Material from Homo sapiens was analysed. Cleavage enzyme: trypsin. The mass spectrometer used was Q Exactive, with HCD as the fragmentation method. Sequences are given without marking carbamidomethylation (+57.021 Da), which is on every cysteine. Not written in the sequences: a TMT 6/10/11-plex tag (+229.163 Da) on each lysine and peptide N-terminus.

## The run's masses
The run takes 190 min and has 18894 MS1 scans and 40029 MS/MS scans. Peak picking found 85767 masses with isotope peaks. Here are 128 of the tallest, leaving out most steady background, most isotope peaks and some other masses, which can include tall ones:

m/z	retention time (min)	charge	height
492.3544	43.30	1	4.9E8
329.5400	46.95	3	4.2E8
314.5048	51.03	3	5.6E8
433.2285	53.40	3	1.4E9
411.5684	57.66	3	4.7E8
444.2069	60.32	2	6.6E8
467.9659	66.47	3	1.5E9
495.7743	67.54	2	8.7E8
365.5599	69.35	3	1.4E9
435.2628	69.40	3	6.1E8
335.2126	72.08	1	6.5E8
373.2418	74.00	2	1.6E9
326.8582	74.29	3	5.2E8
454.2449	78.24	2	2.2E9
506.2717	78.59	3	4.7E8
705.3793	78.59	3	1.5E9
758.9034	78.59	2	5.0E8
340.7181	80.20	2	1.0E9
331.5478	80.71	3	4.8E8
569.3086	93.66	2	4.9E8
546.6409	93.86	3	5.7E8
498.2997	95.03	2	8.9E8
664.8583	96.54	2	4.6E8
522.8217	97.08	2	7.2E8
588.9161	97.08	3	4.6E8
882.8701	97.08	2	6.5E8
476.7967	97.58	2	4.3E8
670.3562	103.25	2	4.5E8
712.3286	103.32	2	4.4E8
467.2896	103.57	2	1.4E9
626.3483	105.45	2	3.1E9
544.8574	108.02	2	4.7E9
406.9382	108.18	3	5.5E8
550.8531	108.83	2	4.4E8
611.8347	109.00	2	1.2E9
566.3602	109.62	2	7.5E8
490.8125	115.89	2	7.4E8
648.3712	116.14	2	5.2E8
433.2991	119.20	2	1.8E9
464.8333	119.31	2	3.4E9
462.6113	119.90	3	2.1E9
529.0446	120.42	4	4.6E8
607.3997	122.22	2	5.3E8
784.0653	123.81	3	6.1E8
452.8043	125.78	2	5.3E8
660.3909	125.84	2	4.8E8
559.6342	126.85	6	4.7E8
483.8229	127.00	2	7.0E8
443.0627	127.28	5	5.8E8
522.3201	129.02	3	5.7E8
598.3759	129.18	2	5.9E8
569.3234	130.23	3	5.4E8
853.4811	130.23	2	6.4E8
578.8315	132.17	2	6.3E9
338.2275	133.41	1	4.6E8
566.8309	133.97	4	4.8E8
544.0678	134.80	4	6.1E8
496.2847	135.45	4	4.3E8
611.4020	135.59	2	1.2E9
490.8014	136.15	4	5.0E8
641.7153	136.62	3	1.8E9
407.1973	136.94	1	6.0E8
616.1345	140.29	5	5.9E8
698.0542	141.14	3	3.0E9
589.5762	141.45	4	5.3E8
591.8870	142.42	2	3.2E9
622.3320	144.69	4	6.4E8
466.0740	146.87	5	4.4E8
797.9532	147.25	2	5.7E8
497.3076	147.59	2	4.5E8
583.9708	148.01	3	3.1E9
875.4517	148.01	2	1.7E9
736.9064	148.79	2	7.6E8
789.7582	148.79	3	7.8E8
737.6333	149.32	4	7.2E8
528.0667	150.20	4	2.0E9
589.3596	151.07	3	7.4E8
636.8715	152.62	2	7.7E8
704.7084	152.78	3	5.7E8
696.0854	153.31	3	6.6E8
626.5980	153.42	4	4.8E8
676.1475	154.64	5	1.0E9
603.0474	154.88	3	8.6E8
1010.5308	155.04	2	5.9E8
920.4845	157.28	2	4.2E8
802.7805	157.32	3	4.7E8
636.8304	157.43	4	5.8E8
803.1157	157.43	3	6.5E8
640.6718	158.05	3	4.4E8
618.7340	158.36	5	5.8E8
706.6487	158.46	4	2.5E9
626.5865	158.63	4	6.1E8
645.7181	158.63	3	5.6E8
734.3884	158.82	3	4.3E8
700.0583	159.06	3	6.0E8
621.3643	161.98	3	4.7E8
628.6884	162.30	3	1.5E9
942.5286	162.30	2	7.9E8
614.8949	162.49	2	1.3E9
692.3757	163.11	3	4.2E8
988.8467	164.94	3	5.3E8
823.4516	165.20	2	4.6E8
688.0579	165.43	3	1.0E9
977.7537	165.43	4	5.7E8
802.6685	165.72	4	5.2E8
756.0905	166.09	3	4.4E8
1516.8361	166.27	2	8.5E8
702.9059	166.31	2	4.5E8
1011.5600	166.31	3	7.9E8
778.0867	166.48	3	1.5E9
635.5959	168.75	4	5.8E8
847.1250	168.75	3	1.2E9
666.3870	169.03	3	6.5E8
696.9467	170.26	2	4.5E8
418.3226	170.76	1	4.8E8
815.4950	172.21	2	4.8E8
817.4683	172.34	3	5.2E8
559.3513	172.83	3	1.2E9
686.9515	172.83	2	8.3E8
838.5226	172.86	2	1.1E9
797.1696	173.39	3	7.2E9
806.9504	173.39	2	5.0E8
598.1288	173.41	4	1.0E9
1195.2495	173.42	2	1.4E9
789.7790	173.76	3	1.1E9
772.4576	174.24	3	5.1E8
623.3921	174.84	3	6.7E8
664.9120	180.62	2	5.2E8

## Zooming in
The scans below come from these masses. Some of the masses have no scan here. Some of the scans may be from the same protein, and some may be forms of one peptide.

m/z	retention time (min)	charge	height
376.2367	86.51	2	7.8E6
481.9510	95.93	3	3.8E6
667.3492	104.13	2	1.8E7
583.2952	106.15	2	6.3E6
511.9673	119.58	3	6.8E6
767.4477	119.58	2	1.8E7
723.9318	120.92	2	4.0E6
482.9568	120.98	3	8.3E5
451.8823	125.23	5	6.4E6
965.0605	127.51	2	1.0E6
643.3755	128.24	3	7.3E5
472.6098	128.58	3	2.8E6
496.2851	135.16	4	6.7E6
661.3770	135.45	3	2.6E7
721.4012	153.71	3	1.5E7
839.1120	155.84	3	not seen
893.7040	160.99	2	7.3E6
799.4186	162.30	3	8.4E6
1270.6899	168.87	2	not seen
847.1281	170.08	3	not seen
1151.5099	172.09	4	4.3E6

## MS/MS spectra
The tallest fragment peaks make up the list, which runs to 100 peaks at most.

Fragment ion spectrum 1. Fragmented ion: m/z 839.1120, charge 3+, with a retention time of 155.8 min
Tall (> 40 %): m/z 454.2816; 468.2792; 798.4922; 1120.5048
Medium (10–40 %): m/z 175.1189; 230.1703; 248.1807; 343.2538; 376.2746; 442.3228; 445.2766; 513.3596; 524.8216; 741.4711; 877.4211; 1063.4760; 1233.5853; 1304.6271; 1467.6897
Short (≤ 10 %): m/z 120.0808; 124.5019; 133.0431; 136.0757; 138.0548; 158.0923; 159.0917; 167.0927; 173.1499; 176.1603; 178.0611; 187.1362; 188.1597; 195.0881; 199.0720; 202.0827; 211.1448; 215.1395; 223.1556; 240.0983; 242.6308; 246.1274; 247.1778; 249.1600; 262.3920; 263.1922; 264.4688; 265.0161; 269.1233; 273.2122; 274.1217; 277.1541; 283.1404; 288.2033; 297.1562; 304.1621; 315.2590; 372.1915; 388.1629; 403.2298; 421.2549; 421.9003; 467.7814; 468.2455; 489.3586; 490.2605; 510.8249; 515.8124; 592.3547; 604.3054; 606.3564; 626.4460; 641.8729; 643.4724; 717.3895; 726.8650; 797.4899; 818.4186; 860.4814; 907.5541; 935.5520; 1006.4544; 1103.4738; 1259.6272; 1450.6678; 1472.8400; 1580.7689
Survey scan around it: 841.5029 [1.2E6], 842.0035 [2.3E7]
Best match: LVALDGHLYAIGGECLNSVER
Assignment confidence: firm, 99%
Assignments: 175.12 = y1+ | 304.16 = y2+ | 403.23 = y3+ | 490.26 = y4+ | 604.31 = y5+ | 717.39 = y6+ | 877.42 = y7+ | 1006.45 = y8+ | 1063.48 = y9+ | 1120.50 = y10+ | 1233.59 = y11+ | 1304.63 = y12+ | 1467.69 = y13+ | 1580.77 = y14+ | 343.25 = b1+ | 442.32 = b2+ | 513.36 = b3+ | 626.45 = b4+ | 741.47 = b5+ | 798.49 = b6+ | 935.55 = b7+ | 468.28 = b7++ | 524.82 = b8++ | 606.36 = b9++ | 641.87 = b10++ | 158.09 = y1-NH3+ | 1103.47 = y10-NH3+ | 1450.67 = y13-NH3+ | 515.81 = b8-H2O++ | 315.26 = a1+ | 907.55 = a7+ | 167.09 = int GH-CO | 195.09 = int GH | 202.08 = int NS | 246.13 = int CL-CO | 249.16 = int LY-CO | 274.12 = int CL | 277.15 = int LY | 388.16 = int CLN | 133.04 = imm C(cam) | 136.08 = imm Y | 230.17 = whole tag

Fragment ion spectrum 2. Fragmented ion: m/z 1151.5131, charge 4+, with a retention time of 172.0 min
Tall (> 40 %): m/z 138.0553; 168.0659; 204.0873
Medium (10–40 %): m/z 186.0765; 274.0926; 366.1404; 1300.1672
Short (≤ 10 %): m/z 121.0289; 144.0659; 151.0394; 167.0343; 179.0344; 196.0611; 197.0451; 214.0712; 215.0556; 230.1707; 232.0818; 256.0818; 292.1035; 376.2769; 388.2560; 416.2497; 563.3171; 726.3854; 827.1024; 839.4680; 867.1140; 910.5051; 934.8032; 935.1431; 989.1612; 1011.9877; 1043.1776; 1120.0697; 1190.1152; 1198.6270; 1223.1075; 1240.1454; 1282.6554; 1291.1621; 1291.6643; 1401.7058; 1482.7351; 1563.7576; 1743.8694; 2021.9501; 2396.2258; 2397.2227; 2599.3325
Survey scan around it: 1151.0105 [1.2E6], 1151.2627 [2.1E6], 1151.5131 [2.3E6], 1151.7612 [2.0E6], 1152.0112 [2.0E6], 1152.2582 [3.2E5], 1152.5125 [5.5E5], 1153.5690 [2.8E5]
Best match: WFYIASAFRNEEYN[+2204.7724]K selected as M+2
Assignment confidence: good, 90%
Assignments: 376.28 = y1+ | 416.25 = b1+ | 563.32 = b2+ | 726.39 = b3+ | 839.47 = b4+ | 910.51 = b5+ | 1743.87 = b12+ | 388.26 = a1+ | 138.06 = oxonium HexNAc fragment | 144.07 = oxonium HexNAc fragment | 168.07 = oxonium HexNAc-2H2O | 186.08 = oxonium HexNAc-H2O | 204.09 = oxonium HexNAc | 274.09 = oxonium NeuAc-H2O | 292.10 = oxonium NeuAc | 366.14 = oxonium HexHexNAc | 867.11 = Y1+++ | 934.80 = Y2+++ | 1198.63 = Y0++ | 1300.17 = Y1++ | 1401.71 = Y2++ | 1482.74 = Y3++ | 1563.76 = Y4++ | 2396.23 = Y0+ | 2599.33 = Y1+ | 230.17 = whole tag | 935.14 = Y2+++ isotope | 2397.22 = Y0+ isotope

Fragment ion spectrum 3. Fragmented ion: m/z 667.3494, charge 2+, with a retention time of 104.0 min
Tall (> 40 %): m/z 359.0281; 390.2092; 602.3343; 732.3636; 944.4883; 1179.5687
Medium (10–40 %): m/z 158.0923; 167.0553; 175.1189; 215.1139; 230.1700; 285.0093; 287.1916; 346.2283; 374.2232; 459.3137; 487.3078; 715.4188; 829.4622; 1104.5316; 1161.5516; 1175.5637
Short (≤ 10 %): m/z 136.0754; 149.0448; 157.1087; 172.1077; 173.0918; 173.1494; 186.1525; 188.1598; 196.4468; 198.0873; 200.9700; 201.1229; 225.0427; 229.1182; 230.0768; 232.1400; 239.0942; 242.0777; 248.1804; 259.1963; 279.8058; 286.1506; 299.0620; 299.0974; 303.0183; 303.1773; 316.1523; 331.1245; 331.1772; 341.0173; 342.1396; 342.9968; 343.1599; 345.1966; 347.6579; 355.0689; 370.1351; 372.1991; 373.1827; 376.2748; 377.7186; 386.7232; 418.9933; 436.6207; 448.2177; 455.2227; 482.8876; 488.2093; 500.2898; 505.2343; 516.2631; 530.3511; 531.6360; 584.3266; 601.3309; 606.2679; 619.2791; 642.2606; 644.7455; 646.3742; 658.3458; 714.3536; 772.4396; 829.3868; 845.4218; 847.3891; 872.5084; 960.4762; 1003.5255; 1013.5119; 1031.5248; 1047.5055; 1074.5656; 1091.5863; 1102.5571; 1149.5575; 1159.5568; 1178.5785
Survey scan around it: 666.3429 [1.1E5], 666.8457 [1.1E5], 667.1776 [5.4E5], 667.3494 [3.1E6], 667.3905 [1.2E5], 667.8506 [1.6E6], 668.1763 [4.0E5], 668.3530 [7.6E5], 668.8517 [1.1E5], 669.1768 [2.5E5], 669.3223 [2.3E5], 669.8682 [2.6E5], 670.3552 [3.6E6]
Best match: GSLDLGGDSAGR
Assignment confidence: firm, 99%
Assignments: 175.12 = y1+ | 232.14 = y2+ | 303.18 = y3+ | 390.21 = y4+ | 505.23 = y5+ | 619.28 = y7+ | 732.36 = y8+ | 847.39 = y9+ | 960.48 = y10+ | 1047.51 = y11+ | 287.19 = b1+ | 374.22 = b2+ | 487.31 = b3+ | 602.33 = b4+ | 715.42 = b5+ | 772.44 = b6+ | 829.46 = b7+ | 944.49 = b8+ | 1031.52 = b9+ | 1102.56 = b10+ | 157.11 = y1-H2O+ | 158.09 = y1-NH3+ | 215.11 = y2-NH3+ | 286.15 = y3-NH3+ | 372.20 = y4-H2O+ | 373.18 = y4-NH3+ | 488.21 = y5-NH3+ | 714.35 = y8-H2O+ | 829.39 = y9-H2O+ | 584.33 = b4-H2O+ | 1013.51 = b9-H2O+ | 259.20 = a1+ | 346.23 = a2+ | 459.31 = a3+ | 1003.53 = a9+ | 1074.57 = a10+ | 658.35 = p-H2O++ | 201.12 = int SL | 229.12 = int LD | 230.08 = int GGD | 316.15 = int SLD | 331.12 = int GDSA | 343.16 = int DLGG | 230.17 = whole tag

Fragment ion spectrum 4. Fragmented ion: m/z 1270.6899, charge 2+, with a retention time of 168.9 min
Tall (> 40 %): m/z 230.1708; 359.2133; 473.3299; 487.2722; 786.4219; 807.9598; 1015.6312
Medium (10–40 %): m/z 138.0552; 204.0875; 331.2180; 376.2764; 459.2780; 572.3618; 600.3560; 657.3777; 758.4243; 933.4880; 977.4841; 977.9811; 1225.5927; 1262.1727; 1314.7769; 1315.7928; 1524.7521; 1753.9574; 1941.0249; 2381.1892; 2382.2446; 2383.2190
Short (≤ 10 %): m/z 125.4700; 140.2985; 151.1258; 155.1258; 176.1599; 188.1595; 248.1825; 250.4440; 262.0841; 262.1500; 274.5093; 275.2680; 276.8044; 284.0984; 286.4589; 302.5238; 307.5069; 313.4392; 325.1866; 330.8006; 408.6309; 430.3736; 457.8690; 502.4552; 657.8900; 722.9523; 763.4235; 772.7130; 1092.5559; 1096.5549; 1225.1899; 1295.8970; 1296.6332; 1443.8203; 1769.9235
Best match: EQLGEFYEALDCLRIPK selected as M+1
Assignment confidence: firm, 99%
Assignments: 376.28 = y1+ | 473.33 = y2+ | 1015.63 = y6+ | 1314.78 = y9+ | 657.89 = y9++ | 1443.82 = y10+ | 1753.96 = y12+ | 359.21 = b1+ | 487.27 = b2+ | 600.36 = b3+ | 657.38 = b4+ | 786.42 = b5+ | 933.49 = b6+ | 1096.55 = b7+ | 1225.59 = b8+ | 1296.63 = b9+ | 1524.75 = b11+ | 977.48 = b14++ | 331.22 = a1+ | 459.28 = a2+ | 572.36 = a3+ | 758.42 = a5+ | 230.17 = whole tag | 977.98 = b14++ isotope

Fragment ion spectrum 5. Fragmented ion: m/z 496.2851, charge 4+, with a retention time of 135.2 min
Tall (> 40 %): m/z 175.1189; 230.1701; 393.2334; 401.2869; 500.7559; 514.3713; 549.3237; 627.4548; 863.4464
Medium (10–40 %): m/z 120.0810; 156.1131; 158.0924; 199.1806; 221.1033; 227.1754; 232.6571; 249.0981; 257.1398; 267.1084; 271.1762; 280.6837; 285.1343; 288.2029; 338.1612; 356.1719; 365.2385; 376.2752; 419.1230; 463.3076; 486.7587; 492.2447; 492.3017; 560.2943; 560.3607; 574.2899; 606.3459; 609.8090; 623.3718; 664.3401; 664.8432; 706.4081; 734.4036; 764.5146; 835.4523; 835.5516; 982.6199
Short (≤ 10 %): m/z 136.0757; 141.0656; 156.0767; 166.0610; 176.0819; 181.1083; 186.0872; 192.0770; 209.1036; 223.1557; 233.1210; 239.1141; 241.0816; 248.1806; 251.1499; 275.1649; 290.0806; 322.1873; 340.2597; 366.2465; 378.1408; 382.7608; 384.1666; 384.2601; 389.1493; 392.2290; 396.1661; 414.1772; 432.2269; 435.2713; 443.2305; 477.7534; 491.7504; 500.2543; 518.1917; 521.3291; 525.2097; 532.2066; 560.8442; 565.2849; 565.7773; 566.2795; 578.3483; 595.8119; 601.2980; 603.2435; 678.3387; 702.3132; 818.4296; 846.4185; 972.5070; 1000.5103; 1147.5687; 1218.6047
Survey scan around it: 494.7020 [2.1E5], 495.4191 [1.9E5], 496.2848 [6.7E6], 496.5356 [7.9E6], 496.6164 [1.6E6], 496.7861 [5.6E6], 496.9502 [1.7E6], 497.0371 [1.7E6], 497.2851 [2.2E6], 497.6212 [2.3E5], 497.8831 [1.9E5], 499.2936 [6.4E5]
Best match: YVGGQEHFAHLLILR
Assignment confidence: firm, 99%
Assignments: 175.12 = y1+ | 288.20 = y2+ | 401.29 = y3+ | 514.37 = y4+ | 627.45 = y5+ | 764.51 = y6+ | 382.76 = y6++ | 835.55 = y7+ | 982.62 = y8+ | 393.23 = b1+ | 492.30 = b2+ | 549.32 = b3+ | 606.35 = b4+ | 734.40 = b5+ | 863.45 = b6+ | 1000.51 = b7+ | 500.76 = b7++ | 1147.57 = b8+ | 574.29 = b8++ | 1218.60 = b9+ | 609.81 = b9++ | 678.34 = b10++ | 158.09 = y1-NH3+ | 271.18 = y2-NH3+ | 384.26 = y3-NH3+ | 846.42 = b6-NH3+ | 491.75 = b7-H2O++ | 492.24 = b7-NH3++ | 565.28 = b8-H2O++ | 565.78 = b8-NH3++ | 601.30 = b9-NH3++ | 365.24 = a1+ | 521.33 = a3+ | 578.35 = a4+ | 706.41 = a5+ | 835.45 = a6+ | 972.51 = a7+ | 181.11 = int AH-CO | 186.09 = int GQ | 199.18 = int LL-CO | 209.10 = int AH | 223.16 = int HL-CO | 227.18 = int LL | 239.11 = int EH-CO | 249.10 = int EH-H2O | 251.15 = int HL | 257.14 = int HF-CO | 267.11 = int EH | 285.13 = int HF | 322.19 = int AHL | 340.26 = int LLI | 356.17 = int HFA | 396.17 = int EHF-H2O | 414.18 = int EHF | 435.27 = int AHLL | 120.08 = imm F | 136.08 = imm Y | 230.17 = whole tag | 566.28 = b8-NH3++ isotope

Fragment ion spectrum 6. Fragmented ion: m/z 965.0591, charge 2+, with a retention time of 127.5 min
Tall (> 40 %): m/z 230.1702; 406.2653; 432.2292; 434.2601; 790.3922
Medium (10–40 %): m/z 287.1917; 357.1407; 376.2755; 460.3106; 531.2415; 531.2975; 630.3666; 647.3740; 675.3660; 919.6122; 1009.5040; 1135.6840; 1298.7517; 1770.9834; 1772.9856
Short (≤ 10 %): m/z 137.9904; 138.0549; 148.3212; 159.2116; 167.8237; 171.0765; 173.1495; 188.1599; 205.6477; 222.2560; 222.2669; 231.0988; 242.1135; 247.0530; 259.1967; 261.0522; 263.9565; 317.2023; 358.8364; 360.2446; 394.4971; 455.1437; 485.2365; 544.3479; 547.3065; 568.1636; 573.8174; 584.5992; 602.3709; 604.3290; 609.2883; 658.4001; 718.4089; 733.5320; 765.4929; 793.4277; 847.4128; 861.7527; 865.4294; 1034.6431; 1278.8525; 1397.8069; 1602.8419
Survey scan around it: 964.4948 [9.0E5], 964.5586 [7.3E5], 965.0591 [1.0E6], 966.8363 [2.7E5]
Best match: SDVVYTDWKK selected as M+1
Assignment confidence: firm, 99%
Assignments: 376.28 = y1+ | 733.53 = y2+ | 919.61 = y3+ | 1034.64 = y4+ | 1135.68 = y5+ | 1298.75 = y6+ | 1397.81 = y7+ | 317.20 = b1+ | 432.23 = b2+ | 531.30 = b3+ | 630.37 = b4+ | 793.43 = b5+ | 1009.50 = b7+ | 602.37 = a4+ | 230.17 = whole tag

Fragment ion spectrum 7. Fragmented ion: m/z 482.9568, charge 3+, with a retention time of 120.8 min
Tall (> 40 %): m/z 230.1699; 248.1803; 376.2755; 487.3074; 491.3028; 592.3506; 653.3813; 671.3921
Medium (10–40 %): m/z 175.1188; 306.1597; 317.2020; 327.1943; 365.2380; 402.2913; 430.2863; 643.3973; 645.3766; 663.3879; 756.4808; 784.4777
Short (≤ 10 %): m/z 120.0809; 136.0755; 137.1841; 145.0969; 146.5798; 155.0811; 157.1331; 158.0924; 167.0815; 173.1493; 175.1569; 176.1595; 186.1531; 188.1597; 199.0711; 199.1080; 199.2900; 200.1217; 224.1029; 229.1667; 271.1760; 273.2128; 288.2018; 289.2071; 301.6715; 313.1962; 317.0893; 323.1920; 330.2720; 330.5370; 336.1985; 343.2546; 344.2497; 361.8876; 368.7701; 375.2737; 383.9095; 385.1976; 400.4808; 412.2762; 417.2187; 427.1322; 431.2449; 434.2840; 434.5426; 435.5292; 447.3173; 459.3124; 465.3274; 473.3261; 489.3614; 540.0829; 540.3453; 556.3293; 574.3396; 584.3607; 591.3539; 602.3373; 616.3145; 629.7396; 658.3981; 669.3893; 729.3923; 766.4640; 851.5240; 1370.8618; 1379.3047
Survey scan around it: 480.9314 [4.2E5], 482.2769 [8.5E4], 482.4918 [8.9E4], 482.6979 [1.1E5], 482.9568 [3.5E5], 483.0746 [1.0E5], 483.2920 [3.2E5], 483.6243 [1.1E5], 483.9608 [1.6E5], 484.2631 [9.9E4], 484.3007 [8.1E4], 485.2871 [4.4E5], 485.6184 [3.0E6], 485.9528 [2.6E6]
Best match: SLGPSLATDK
Assignment confidence: firm, 99%
Assignments: 376.28 = y1+ | 491.30 = y2+ | 592.35 = y3+ | 663.39 = y4+ | 317.20 = b1+ | 430.29 = b2+ | 487.31 = b3+ | 584.36 = b4+ | 671.39 = b5+ | 784.48 = b6+ | 574.34 = y3-H2O+ | 645.38 = y4-H2O+ | 323.19 = y4-H2O++ | 412.28 = b2-H2O+ | 653.38 = b5-H2O+ | 766.46 = b6-H2O+ | 289.21 = a1+ | 402.29 = a2+ | 459.31 = a3+ | 643.40 = a5+ | 756.48 = a6+ | 155.08 = int GP | 230.17 = whole tag

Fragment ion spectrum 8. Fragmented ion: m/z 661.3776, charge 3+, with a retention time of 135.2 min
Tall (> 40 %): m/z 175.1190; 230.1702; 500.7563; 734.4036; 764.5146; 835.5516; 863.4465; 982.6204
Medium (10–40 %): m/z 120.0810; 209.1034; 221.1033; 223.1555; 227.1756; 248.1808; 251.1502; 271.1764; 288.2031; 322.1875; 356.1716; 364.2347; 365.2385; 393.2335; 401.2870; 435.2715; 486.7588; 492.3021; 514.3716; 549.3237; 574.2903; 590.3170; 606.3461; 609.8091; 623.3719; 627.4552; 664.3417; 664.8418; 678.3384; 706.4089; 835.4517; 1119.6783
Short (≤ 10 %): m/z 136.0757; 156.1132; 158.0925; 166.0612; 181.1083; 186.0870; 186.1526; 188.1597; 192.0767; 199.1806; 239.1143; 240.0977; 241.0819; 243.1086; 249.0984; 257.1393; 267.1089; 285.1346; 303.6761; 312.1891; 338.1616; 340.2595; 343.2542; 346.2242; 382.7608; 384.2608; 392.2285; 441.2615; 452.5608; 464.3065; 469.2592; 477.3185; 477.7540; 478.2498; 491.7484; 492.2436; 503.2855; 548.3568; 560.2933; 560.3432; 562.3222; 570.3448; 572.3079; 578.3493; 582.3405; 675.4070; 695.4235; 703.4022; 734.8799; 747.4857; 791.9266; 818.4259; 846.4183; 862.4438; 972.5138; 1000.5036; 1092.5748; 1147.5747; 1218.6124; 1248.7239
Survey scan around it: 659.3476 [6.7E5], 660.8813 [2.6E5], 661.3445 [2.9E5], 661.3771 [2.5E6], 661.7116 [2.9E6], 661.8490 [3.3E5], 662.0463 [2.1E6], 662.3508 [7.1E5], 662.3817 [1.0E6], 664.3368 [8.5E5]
The same neutral mass as scan 5, in a different charge state and at about the same time. Recurring here: that scan's y2+, y3+, y4+, y5+, y6+, y6++, y7+ and y8+.
Best match: YVGGQEHFAHLLILR
Assignment confidence: firm, 99%
Assignments: 175.12 = y1+ | 288.20 = y2+ | 401.29 = y3+ | 514.37 = y4+ | 627.46 = y5+ | 764.51 = y6+ | 382.76 = y6++ | 835.55 = y7+ | 982.62 = y8+ | 1119.68 = y9+ | 560.34 = y9++ | 1248.72 = y10+ | 393.23 = b1+ | 492.30 = b2+ | 549.32 = b3+ | 606.35 = b4+ | 734.40 = b5+ | 863.45 = b6+ | 1000.50 = b7+ | 500.76 = b7++ | 1147.57 = b8+ | 574.29 = b8++ | 1218.61 = b9+ | 609.81 = b9++ | 678.34 = b10++ | 734.88 = b11++ | 158.09 = y1-NH3+ | 271.18 = y2-NH3+ | 384.26 = y3-NH3+ | 747.49 = y6-NH3+ | 846.42 = b6-NH3+ | 491.75 = b7-H2O++ | 492.24 = b7-NH3++ | 365.24 = a1+ | 464.31 = a2+ | 578.35 = a4+ | 706.41 = a5+ | 835.45 = a6+ | 972.51 = a7+ | 181.11 = int AH-CO | 186.09 = int GQ | 199.18 = int LL-CO | 209.10 = int AH | 223.16 = int HL-CO | 227.18 = int LL | 239.11 = int EH-CO | 243.11 = int GGQ | 249.10 = int EH-H2O | 251.15 = int HL | 257.14 = int HF-CO | 267.11 = int EH | 285.13 = int HF | 322.19 = int AHL | 340.26 = int LLI | 356.17 = int HFA | 364.23 = int HLL | 435.27 = int AHLL | 469.26 = int FAHL | 477.32 = int HLLI | 120.08 = imm F | 136.08 = imm Y | 230.17 = whole tag

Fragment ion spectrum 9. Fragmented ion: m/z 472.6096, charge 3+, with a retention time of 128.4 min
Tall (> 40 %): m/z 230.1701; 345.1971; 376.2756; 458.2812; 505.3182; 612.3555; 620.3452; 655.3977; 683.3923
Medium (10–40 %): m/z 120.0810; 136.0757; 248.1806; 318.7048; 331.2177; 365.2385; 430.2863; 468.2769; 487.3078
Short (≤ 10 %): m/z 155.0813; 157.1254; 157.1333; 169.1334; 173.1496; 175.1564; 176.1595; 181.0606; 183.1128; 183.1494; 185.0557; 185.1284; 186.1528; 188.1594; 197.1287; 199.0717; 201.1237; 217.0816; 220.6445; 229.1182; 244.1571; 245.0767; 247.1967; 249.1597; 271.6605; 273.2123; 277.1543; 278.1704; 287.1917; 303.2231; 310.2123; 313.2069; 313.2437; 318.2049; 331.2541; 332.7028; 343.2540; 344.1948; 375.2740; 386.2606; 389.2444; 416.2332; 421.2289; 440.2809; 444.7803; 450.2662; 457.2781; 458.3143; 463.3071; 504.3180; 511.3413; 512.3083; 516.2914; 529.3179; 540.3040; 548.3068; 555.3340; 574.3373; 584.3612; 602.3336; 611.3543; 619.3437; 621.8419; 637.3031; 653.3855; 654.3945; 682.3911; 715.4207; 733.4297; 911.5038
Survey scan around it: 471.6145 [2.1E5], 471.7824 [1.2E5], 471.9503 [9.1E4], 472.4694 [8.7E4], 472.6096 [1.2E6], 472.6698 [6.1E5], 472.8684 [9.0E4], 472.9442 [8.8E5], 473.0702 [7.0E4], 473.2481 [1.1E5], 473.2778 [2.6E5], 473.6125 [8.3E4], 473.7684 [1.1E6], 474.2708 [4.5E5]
Best match: DLPGALDEK
Assignment confidence: firm, 99%
Assignments: 376.28 = y1+ | 505.32 = y2+ | 620.35 = y3+ | 733.43 = y4+ | 345.20 = b1+ | 458.28 = b2+ | 555.33 = b3+ | 612.36 = b4+ | 683.39 = b5+ | 911.50 = b7+ | 487.31 = y2-H2O+ | 244.16 = y2-H2O++ | 602.33 = y3-H2O+ | 715.42 = y4-H2O+ | 430.29 = a2+ | 584.36 = a4+ | 655.40 = a5+ | 155.08 = int PG | 157.13 = int AL-CO | 185.13 = int AL | 201.12 = int LD-CO | 217.08 = int DE-CO | 229.12 = int LD | 245.08 = int DE | 230.17 = whole tag

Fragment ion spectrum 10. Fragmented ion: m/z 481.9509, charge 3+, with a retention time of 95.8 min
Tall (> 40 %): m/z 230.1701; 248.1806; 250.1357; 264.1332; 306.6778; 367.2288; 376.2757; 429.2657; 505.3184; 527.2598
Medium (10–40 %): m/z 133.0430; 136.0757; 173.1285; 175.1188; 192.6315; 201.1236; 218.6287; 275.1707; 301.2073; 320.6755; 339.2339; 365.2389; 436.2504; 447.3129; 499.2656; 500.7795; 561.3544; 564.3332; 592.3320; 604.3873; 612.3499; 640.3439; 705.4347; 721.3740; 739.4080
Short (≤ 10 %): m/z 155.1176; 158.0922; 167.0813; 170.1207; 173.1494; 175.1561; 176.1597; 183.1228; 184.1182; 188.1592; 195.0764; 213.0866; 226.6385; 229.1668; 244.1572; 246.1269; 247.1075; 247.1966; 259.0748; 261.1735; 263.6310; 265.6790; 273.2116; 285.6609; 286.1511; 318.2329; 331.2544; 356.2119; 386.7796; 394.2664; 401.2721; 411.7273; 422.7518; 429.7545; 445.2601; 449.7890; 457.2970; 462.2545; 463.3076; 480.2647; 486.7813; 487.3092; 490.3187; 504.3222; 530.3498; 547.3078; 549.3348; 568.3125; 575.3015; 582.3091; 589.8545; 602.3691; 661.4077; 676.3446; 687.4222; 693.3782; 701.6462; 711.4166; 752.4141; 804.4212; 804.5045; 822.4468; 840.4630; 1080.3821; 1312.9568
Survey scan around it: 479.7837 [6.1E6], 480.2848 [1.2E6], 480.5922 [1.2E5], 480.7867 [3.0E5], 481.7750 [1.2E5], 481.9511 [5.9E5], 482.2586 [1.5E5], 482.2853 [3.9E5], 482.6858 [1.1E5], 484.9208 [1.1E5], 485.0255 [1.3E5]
Best match: HCLVTVEK
Assignment confidence: firm, 99%
Assignments: 376.28 = y1+ | 505.32 = y2+ | 604.39 = y3+ | 705.43 = y4+ | 804.50 = y5+ | 367.23 = b1+ | 184.12 = b1++ | 527.26 = b2+ | 264.13 = b2++ | 640.34 = b3+ | 320.68 = b3++ | 739.41 = b4+ | 840.46 = b5+ | 487.31 = y2-H2O+ | 244.16 = y2-H2O++ | 687.42 = y4-H2O+ | 822.45 = b5-H2O+ | 411.73 = b5-H2O++ | 339.23 = a1+ | 499.27 = a2+ | 612.35 = a3+ | 711.42 = a4+ | 173.13 = int VT-CO | 201.12 = int VT | 133.04 = imm C(cam) | 230.17 = whole tag

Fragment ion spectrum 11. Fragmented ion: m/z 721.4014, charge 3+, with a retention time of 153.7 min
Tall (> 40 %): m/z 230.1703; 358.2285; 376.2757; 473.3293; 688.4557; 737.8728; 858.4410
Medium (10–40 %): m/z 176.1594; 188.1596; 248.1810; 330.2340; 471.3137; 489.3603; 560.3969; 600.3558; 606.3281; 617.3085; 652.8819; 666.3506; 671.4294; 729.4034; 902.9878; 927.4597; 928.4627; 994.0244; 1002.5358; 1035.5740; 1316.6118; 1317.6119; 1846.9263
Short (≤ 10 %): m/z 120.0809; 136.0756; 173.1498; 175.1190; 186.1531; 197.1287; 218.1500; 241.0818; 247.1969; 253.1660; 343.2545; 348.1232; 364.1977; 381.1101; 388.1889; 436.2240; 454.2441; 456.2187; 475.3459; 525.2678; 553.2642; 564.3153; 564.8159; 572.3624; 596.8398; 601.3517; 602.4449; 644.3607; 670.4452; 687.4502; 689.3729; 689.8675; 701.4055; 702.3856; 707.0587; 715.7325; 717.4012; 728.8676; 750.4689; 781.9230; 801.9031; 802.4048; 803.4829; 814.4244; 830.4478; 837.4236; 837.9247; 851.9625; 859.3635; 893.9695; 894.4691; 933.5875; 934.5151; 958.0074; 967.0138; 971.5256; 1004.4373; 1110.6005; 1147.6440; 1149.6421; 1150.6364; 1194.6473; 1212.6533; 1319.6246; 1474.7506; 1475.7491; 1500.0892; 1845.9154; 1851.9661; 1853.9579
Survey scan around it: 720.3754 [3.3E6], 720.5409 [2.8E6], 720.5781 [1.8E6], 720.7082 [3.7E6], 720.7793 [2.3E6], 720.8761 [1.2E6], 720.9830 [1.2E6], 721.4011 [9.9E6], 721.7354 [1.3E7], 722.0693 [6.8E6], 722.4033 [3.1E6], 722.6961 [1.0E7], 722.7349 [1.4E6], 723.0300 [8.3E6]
Best match: QLEEELRTMDQALK
Assignment confidence: firm, 99%
Assignments: 376.28 = y1+ | 489.36 = y2+ | 560.40 = y3+ | 688.46 = y4+ | 803.48 = y5+ | 934.52 = y6+ | 1035.57 = y7+ | 652.88 = y9++ | 717.40 = y10++ | 781.92 = y11++ | 902.99 = y13++ | 358.23 = b1+ | 471.31 = b2+ | 600.36 = b3+ | 729.40 = b4+ | 858.44 = b5+ | 971.53 = b6+ | 564.32 = b7++ | 1474.75 = b10+ | 737.87 = b10++ | 801.90 = b11++ | 837.42 = b12++ | 893.97 = b13++ | 670.45 = y4-H2O+ | 671.43 = y4-NH3+ | 837.92 = y12-NH3++ | 894.47 = y13-NH3++ | 1110.60 = b7-NH3+ | 606.33 = b8-NH3++ | 728.87 = b10-H2O++ | 330.23 = a1+ | 572.36 = a3+ | 701.41 = a4+ | 830.45 = a5+ | 715.73 = p-NH3+++ | 348.12 = int TMD | 230.17 = whole tag | 564.82 = b7++ isotope | 802.40 = b11++ isotope | 1475.75 = b10+ isotope

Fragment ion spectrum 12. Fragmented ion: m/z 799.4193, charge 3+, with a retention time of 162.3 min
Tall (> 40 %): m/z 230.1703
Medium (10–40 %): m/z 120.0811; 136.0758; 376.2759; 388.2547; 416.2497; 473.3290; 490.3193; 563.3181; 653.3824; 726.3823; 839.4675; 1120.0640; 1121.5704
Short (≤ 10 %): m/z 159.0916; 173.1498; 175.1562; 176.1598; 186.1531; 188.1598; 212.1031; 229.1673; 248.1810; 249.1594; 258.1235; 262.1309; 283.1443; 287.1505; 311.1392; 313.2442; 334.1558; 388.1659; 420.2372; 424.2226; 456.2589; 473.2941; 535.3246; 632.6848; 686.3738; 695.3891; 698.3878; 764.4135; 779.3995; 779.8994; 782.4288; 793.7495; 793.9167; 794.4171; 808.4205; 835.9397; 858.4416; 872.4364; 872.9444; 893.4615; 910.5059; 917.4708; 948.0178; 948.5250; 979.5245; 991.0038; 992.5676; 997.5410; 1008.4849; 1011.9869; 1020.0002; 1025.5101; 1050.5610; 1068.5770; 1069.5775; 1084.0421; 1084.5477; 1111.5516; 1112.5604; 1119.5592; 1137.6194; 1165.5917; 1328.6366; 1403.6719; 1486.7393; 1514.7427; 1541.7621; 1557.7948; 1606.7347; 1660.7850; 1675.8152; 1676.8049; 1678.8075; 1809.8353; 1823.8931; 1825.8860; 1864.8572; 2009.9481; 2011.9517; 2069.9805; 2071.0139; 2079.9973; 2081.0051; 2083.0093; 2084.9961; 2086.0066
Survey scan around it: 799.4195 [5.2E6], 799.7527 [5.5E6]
Best match: WFYIASAFRNEEYNK
Assignment confidence: firm, 99%
Assignments: 376.28 = y1+ | 490.32 = y2+ | 653.38 = y3+ | 782.43 = y4+ | 1025.51 = y6+ | 1486.74 = y10+ | 1557.79 = y11+ | 779.40 = y11++ | 835.94 = y12++ | 917.47 = y13++ | 991.00 = y14++ | 416.25 = b1+ | 563.32 = b2+ | 726.38 = b3+ | 839.47 = b4+ | 910.51 = b5+ | 997.54 = b6+ | 1068.58 = b7+ | 686.37 = b9++ | 872.44 = b12++ | 473.29 = y2-NH3+ | 764.41 = y4-H2O+ | 893.46 = y5-H2O+ | 1008.48 = y6-NH3+ | 979.52 = b6-H2O+ | 1050.56 = b7-H2O+ | 388.25 = a1+ | 535.32 = a2+ | 698.39 = a3+ | 793.75 = p-NH3+++ | 283.14 = int FY-CO | 311.14 = int FY | 424.22 = int FYI | 120.08 = imm F | 136.08 = imm Y | 159.09 = imm W | 230.17 = whole tag | 779.90 = y11++ isotope | 872.94 = b12++ isotope | 1069.58 = b7+ isotope

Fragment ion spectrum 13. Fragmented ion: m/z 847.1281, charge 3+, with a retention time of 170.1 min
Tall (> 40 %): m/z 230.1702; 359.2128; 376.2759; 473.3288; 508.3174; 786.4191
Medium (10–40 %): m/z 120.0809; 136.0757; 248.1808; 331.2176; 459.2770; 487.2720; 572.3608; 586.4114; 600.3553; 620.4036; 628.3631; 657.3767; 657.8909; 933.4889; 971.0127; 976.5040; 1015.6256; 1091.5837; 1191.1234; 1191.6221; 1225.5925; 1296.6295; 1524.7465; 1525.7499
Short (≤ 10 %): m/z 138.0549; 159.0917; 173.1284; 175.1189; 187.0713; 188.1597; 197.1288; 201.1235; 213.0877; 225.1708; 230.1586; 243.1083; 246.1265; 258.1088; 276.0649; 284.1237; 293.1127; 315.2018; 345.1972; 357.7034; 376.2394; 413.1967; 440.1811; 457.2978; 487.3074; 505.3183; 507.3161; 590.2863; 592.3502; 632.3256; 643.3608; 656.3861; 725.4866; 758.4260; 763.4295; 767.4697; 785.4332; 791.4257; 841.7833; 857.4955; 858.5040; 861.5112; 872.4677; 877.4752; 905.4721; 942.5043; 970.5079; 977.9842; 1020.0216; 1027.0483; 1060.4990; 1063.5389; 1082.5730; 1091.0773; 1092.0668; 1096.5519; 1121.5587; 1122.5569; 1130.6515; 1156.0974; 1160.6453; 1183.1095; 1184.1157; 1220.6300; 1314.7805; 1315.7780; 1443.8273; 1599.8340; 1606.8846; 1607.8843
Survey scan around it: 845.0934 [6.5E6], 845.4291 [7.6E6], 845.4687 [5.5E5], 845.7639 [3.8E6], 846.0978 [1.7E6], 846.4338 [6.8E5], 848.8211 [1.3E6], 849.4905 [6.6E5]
Best match: EQLGEFYEALDCLRIPK
Assignment confidence: firm, 99%
Assignments: 376.28 = y1+ | 473.33 = y2+ | 586.41 = y3+ | 1015.63 = y6+ | 508.32 = y6++ | 1130.65 = y7+ | 1314.78 = y9+ | 657.89 = y9++ | 1443.83 = y10+ | 1606.88 = y11+ | 877.48 = y12++ | 970.51 = y14++ | 1027.05 = y15++ | 1091.08 = y16++ | 359.21 = b1+ | 487.27 = b2+ | 600.36 = b3+ | 657.38 = b4+ | 786.42 = b5+ | 933.49 = b6+ | 1096.55 = b7+ | 1225.59 = b8+ | 1296.63 = b9+ | 1524.75 = b11+ | 725.49 = y4-NH3+ | 1082.57 = y16-NH3++ | 331.22 = a1+ | 459.28 = a2+ | 572.36 = a3+ | 758.43 = a5+ | 187.07 = int GE | 276.06 = int DC | 293.11 = int YE | 440.18 = int EFY | 120.08 = imm F | 136.08 = imm Y | 230.17 = whole tag | 971.01 = y14++ isotope | 1091.58 = y16++ isotope | 1315.78 = y9+ isotope | 1525.75 = b11+ isotope

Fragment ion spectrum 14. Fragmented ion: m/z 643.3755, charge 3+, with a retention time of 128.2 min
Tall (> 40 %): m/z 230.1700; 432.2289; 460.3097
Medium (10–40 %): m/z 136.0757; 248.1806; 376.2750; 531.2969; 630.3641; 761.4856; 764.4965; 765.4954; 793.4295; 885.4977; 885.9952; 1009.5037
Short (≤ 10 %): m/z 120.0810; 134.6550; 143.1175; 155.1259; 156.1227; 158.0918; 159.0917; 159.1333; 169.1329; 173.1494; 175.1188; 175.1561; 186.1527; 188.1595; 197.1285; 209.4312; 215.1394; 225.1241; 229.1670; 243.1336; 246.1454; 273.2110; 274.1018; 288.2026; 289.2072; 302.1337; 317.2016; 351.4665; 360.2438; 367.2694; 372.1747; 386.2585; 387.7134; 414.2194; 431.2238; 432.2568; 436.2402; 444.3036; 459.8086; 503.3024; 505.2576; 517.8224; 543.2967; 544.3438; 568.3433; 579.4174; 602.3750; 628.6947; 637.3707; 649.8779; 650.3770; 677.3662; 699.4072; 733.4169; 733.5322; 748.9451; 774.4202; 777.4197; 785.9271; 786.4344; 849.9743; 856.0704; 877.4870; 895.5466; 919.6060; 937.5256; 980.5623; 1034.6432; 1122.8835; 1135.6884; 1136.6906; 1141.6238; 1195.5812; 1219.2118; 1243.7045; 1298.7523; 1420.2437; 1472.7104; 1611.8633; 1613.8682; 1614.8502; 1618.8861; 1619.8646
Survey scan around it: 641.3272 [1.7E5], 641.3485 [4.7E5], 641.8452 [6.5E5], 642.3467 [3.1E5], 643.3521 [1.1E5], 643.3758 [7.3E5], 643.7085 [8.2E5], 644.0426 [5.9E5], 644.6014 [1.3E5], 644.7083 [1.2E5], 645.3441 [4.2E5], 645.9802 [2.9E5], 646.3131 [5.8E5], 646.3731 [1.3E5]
Best match: SDVVYTDWKK
Assignment confidence: firm, 99%
Assignments: 376.28 = y1+ | 733.53 = y2+ | 367.27 = y2++ | 919.61 = y3+ | 460.31 = y3++ | 1034.64 = y4+ | 517.82 = y4++ | 1135.69 = y5+ | 568.34 = y5++ | 1298.75 = y6+ | 649.88 = y6++ | 699.41 = y7++ | 748.95 = y8++ | 317.20 = b1+ | 432.23 = b2+ | 531.30 = b3+ | 630.36 = b4+ | 793.43 = b5+ | 1009.50 = b7+ | 1195.58 = b8+ | 414.22 = b2-H2O+ | 289.21 = a1+ | 503.30 = a3+ | 637.37 = p-H2O+++ | 544.34 = int WK | 136.08 = imm Y | 159.09 = imm W | 230.17 = whole tag | 650.38 = y6++ isotope

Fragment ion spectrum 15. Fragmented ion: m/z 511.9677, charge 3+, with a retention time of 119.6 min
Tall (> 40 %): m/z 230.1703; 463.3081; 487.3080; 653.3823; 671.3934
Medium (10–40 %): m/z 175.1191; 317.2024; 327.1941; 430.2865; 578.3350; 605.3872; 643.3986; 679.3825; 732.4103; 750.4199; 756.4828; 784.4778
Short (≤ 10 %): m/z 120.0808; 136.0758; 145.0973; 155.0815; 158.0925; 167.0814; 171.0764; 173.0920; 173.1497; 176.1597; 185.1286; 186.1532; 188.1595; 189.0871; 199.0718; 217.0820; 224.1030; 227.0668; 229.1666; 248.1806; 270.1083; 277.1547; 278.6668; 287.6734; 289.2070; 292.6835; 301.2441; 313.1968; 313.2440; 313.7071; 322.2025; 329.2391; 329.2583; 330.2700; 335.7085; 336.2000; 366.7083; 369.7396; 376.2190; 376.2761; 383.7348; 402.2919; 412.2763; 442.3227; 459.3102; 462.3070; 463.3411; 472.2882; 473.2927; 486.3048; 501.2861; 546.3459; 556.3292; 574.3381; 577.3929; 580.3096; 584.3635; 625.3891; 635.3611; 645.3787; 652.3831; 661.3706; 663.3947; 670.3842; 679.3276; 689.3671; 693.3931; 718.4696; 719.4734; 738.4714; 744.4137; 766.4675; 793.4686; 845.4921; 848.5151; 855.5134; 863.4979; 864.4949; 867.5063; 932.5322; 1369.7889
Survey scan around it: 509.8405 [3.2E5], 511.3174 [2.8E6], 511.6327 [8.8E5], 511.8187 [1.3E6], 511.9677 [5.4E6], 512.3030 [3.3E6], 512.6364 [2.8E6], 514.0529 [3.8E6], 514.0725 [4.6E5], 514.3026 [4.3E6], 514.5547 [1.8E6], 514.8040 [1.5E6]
Against scan 7, the neutral mass is about 87.03 Da heavier. The peaks in common include that scan's b1+, b2+, b3+, b4+, b5+ and b6+. Shifted by that mass: that scan's y1+ to 463.31 (y2+ here), y2+ to 578.34 (y3+ here), y3+ to 679.38 (y4+ here), y4+ to 750.42 (y5+ here).
Best match: SLGPSLATDKS
Assignment confidence: firm, 99%
Assignments: 463.31 = y2+ | 578.34 = y3+ | 679.38 = y4+ | 750.42 = y5+ | 863.50 = y6+ | 317.20 = b1+ | 430.29 = b2+ | 487.31 = b3+ | 584.36 = b4+ | 671.39 = b5+ | 784.48 = b6+ | 855.51 = b7+ | 661.37 = y4-H2O+ | 732.41 = y5-H2O+ | 366.71 = y5-H2O++ | 845.49 = y6-H2O+ | 932.53 = y7-H2O+ | 412.28 = b2-H2O+ | 653.38 = b5-H2O+ | 766.47 = b6-H2O+ | 289.21 = a1+ | 402.29 = a2+ | 459.31 = a3+ | 643.40 = a5+ | 756.48 = a6+ | 145.10 = int AT-CO | 155.08 = int GP | 173.09 = int AT | 185.13 = int LA | 189.09 = int TD-CO | 199.07 = int TD-H2O | 217.08 = int TD | 473.29 = int DK | 556.33 = int TDK-H2O | 574.34 = int TDK | 645.38 = int ATDK | 230.17 = whole tag

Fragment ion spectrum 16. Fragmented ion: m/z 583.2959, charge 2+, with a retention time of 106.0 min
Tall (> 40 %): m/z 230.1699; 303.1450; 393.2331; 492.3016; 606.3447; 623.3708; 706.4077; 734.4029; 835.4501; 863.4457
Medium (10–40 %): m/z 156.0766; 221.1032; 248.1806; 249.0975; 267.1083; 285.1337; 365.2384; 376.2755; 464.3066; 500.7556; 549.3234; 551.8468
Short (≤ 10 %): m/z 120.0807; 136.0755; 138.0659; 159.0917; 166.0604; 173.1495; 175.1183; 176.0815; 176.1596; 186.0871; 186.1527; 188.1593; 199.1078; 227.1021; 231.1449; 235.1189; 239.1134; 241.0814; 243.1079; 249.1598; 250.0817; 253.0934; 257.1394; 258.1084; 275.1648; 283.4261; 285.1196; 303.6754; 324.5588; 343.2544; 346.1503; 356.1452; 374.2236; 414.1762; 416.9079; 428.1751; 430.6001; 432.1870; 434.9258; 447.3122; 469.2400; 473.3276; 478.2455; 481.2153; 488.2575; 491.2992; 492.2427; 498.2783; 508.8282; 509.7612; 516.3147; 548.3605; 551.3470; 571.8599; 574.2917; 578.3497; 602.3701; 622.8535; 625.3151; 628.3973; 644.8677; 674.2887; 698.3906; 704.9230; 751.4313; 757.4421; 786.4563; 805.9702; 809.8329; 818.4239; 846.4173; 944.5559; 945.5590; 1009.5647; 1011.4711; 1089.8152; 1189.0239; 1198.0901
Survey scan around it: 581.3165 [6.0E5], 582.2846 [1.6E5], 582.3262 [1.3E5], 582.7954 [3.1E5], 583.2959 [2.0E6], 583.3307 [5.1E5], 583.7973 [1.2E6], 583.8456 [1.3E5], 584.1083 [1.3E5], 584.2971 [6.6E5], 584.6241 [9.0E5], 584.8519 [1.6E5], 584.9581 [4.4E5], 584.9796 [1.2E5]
Against scan 8, the neutral mass is about 816.53 Da lighter. The peaks in common include scan 8's b1+, b2+, b3+, b4+, b5+, b6+ and b7++. Moved by the same mass: scan 8's y9+ to 303.15 (y2+ here), y10+ to 432.19 (y3+ here).
Best match: YVGGQEHF
Assignment confidence: firm, 99%
Assignments: 303.15 = y2+ | 432.19 = y3+ | 674.29 = y6+ | 393.23 = b1+ | 492.30 = b2+ | 549.32 = b3+ | 606.34 = b4+ | 734.40 = b5+ | 863.45 = b6+ | 500.76 = b7++ | 285.13 = y2-H2O+ | 414.18 = y3-H2O+ | 846.42 = b6-NH3+ | 492.24 = b7-NH3++ | 365.24 = a1+ | 464.31 = a2+ | 578.35 = a4+ | 706.41 = a5+ | 835.45 = a6+ | 574.29 = p-H2O++ | 186.09 = int GQ | 239.11 = int EH-CO | 243.11 = int GGQ | 249.10 = int EH-H2O | 258.11 = int QE | 267.11 = int EH | 120.08 = imm F | 136.08 = imm Y | 230.17 = whole tag

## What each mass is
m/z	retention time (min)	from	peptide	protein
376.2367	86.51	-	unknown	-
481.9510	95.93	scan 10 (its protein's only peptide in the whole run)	HCLVTVEK	PROS1 (rests on one peptide)
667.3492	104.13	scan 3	GSLDLGGDSAGR	HNRNPU
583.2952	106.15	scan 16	YVGGQEHF	ORM1
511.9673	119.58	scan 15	SLGPSLATDKS	TMX1
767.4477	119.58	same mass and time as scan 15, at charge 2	SLGPSLATDKS	TMX1
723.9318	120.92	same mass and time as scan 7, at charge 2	SLGPSLATDK	TMX1
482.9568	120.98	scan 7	SLGPSLATDK	TMX1
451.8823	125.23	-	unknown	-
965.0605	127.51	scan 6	SDVVYTDWKK selected as M+1	ORM1
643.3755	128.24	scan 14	SDVVYTDWKK	ORM1
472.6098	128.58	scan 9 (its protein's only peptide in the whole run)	DLPGALDEK	ARL8A (rests on one peptide)
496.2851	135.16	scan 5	YVGGQEHFAHLLILR	ORM1
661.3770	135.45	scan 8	YVGGQEHFAHLLILR	ORM1
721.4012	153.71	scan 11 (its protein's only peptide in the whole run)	QLEEELRTMDQALK	TPM2 (or a close relative) (rests on one peptide)
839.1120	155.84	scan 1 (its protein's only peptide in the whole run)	LVALDGHLYAIGGECLNSVER	KLHDC7A (rests on one peptide)
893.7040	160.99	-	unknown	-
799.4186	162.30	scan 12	WFYIASAFRNEEYNK	ORM1 (or a close relative)
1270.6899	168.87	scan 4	EQLGEFYEALDCLRIPK selected as M+1	ORM1
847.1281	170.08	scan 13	EQLGEFYEALDCLRIPK	ORM1
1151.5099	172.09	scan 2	WFYIASAFRNEEYN[+2204.7724]K selected as M+2	ORM1 (or a close relative)

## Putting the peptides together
- Scans 2, 4, 5, 6, 8, 12, 13, 14 and 16: 5 peptides of Alpha-1-acid glycoprotein 1 (ORM1, P02763). These scans cover residues 43-57, 109-123 and 154-180 of its 201 residues. 1 of the peptides could also come from a close relative.
- Scans 7 and 15: 2 peptides of Thioredoxin-related transmembrane protein 1 (TMX1, Q9H3N1). These scans cover residues 270-280 of its 280 residues.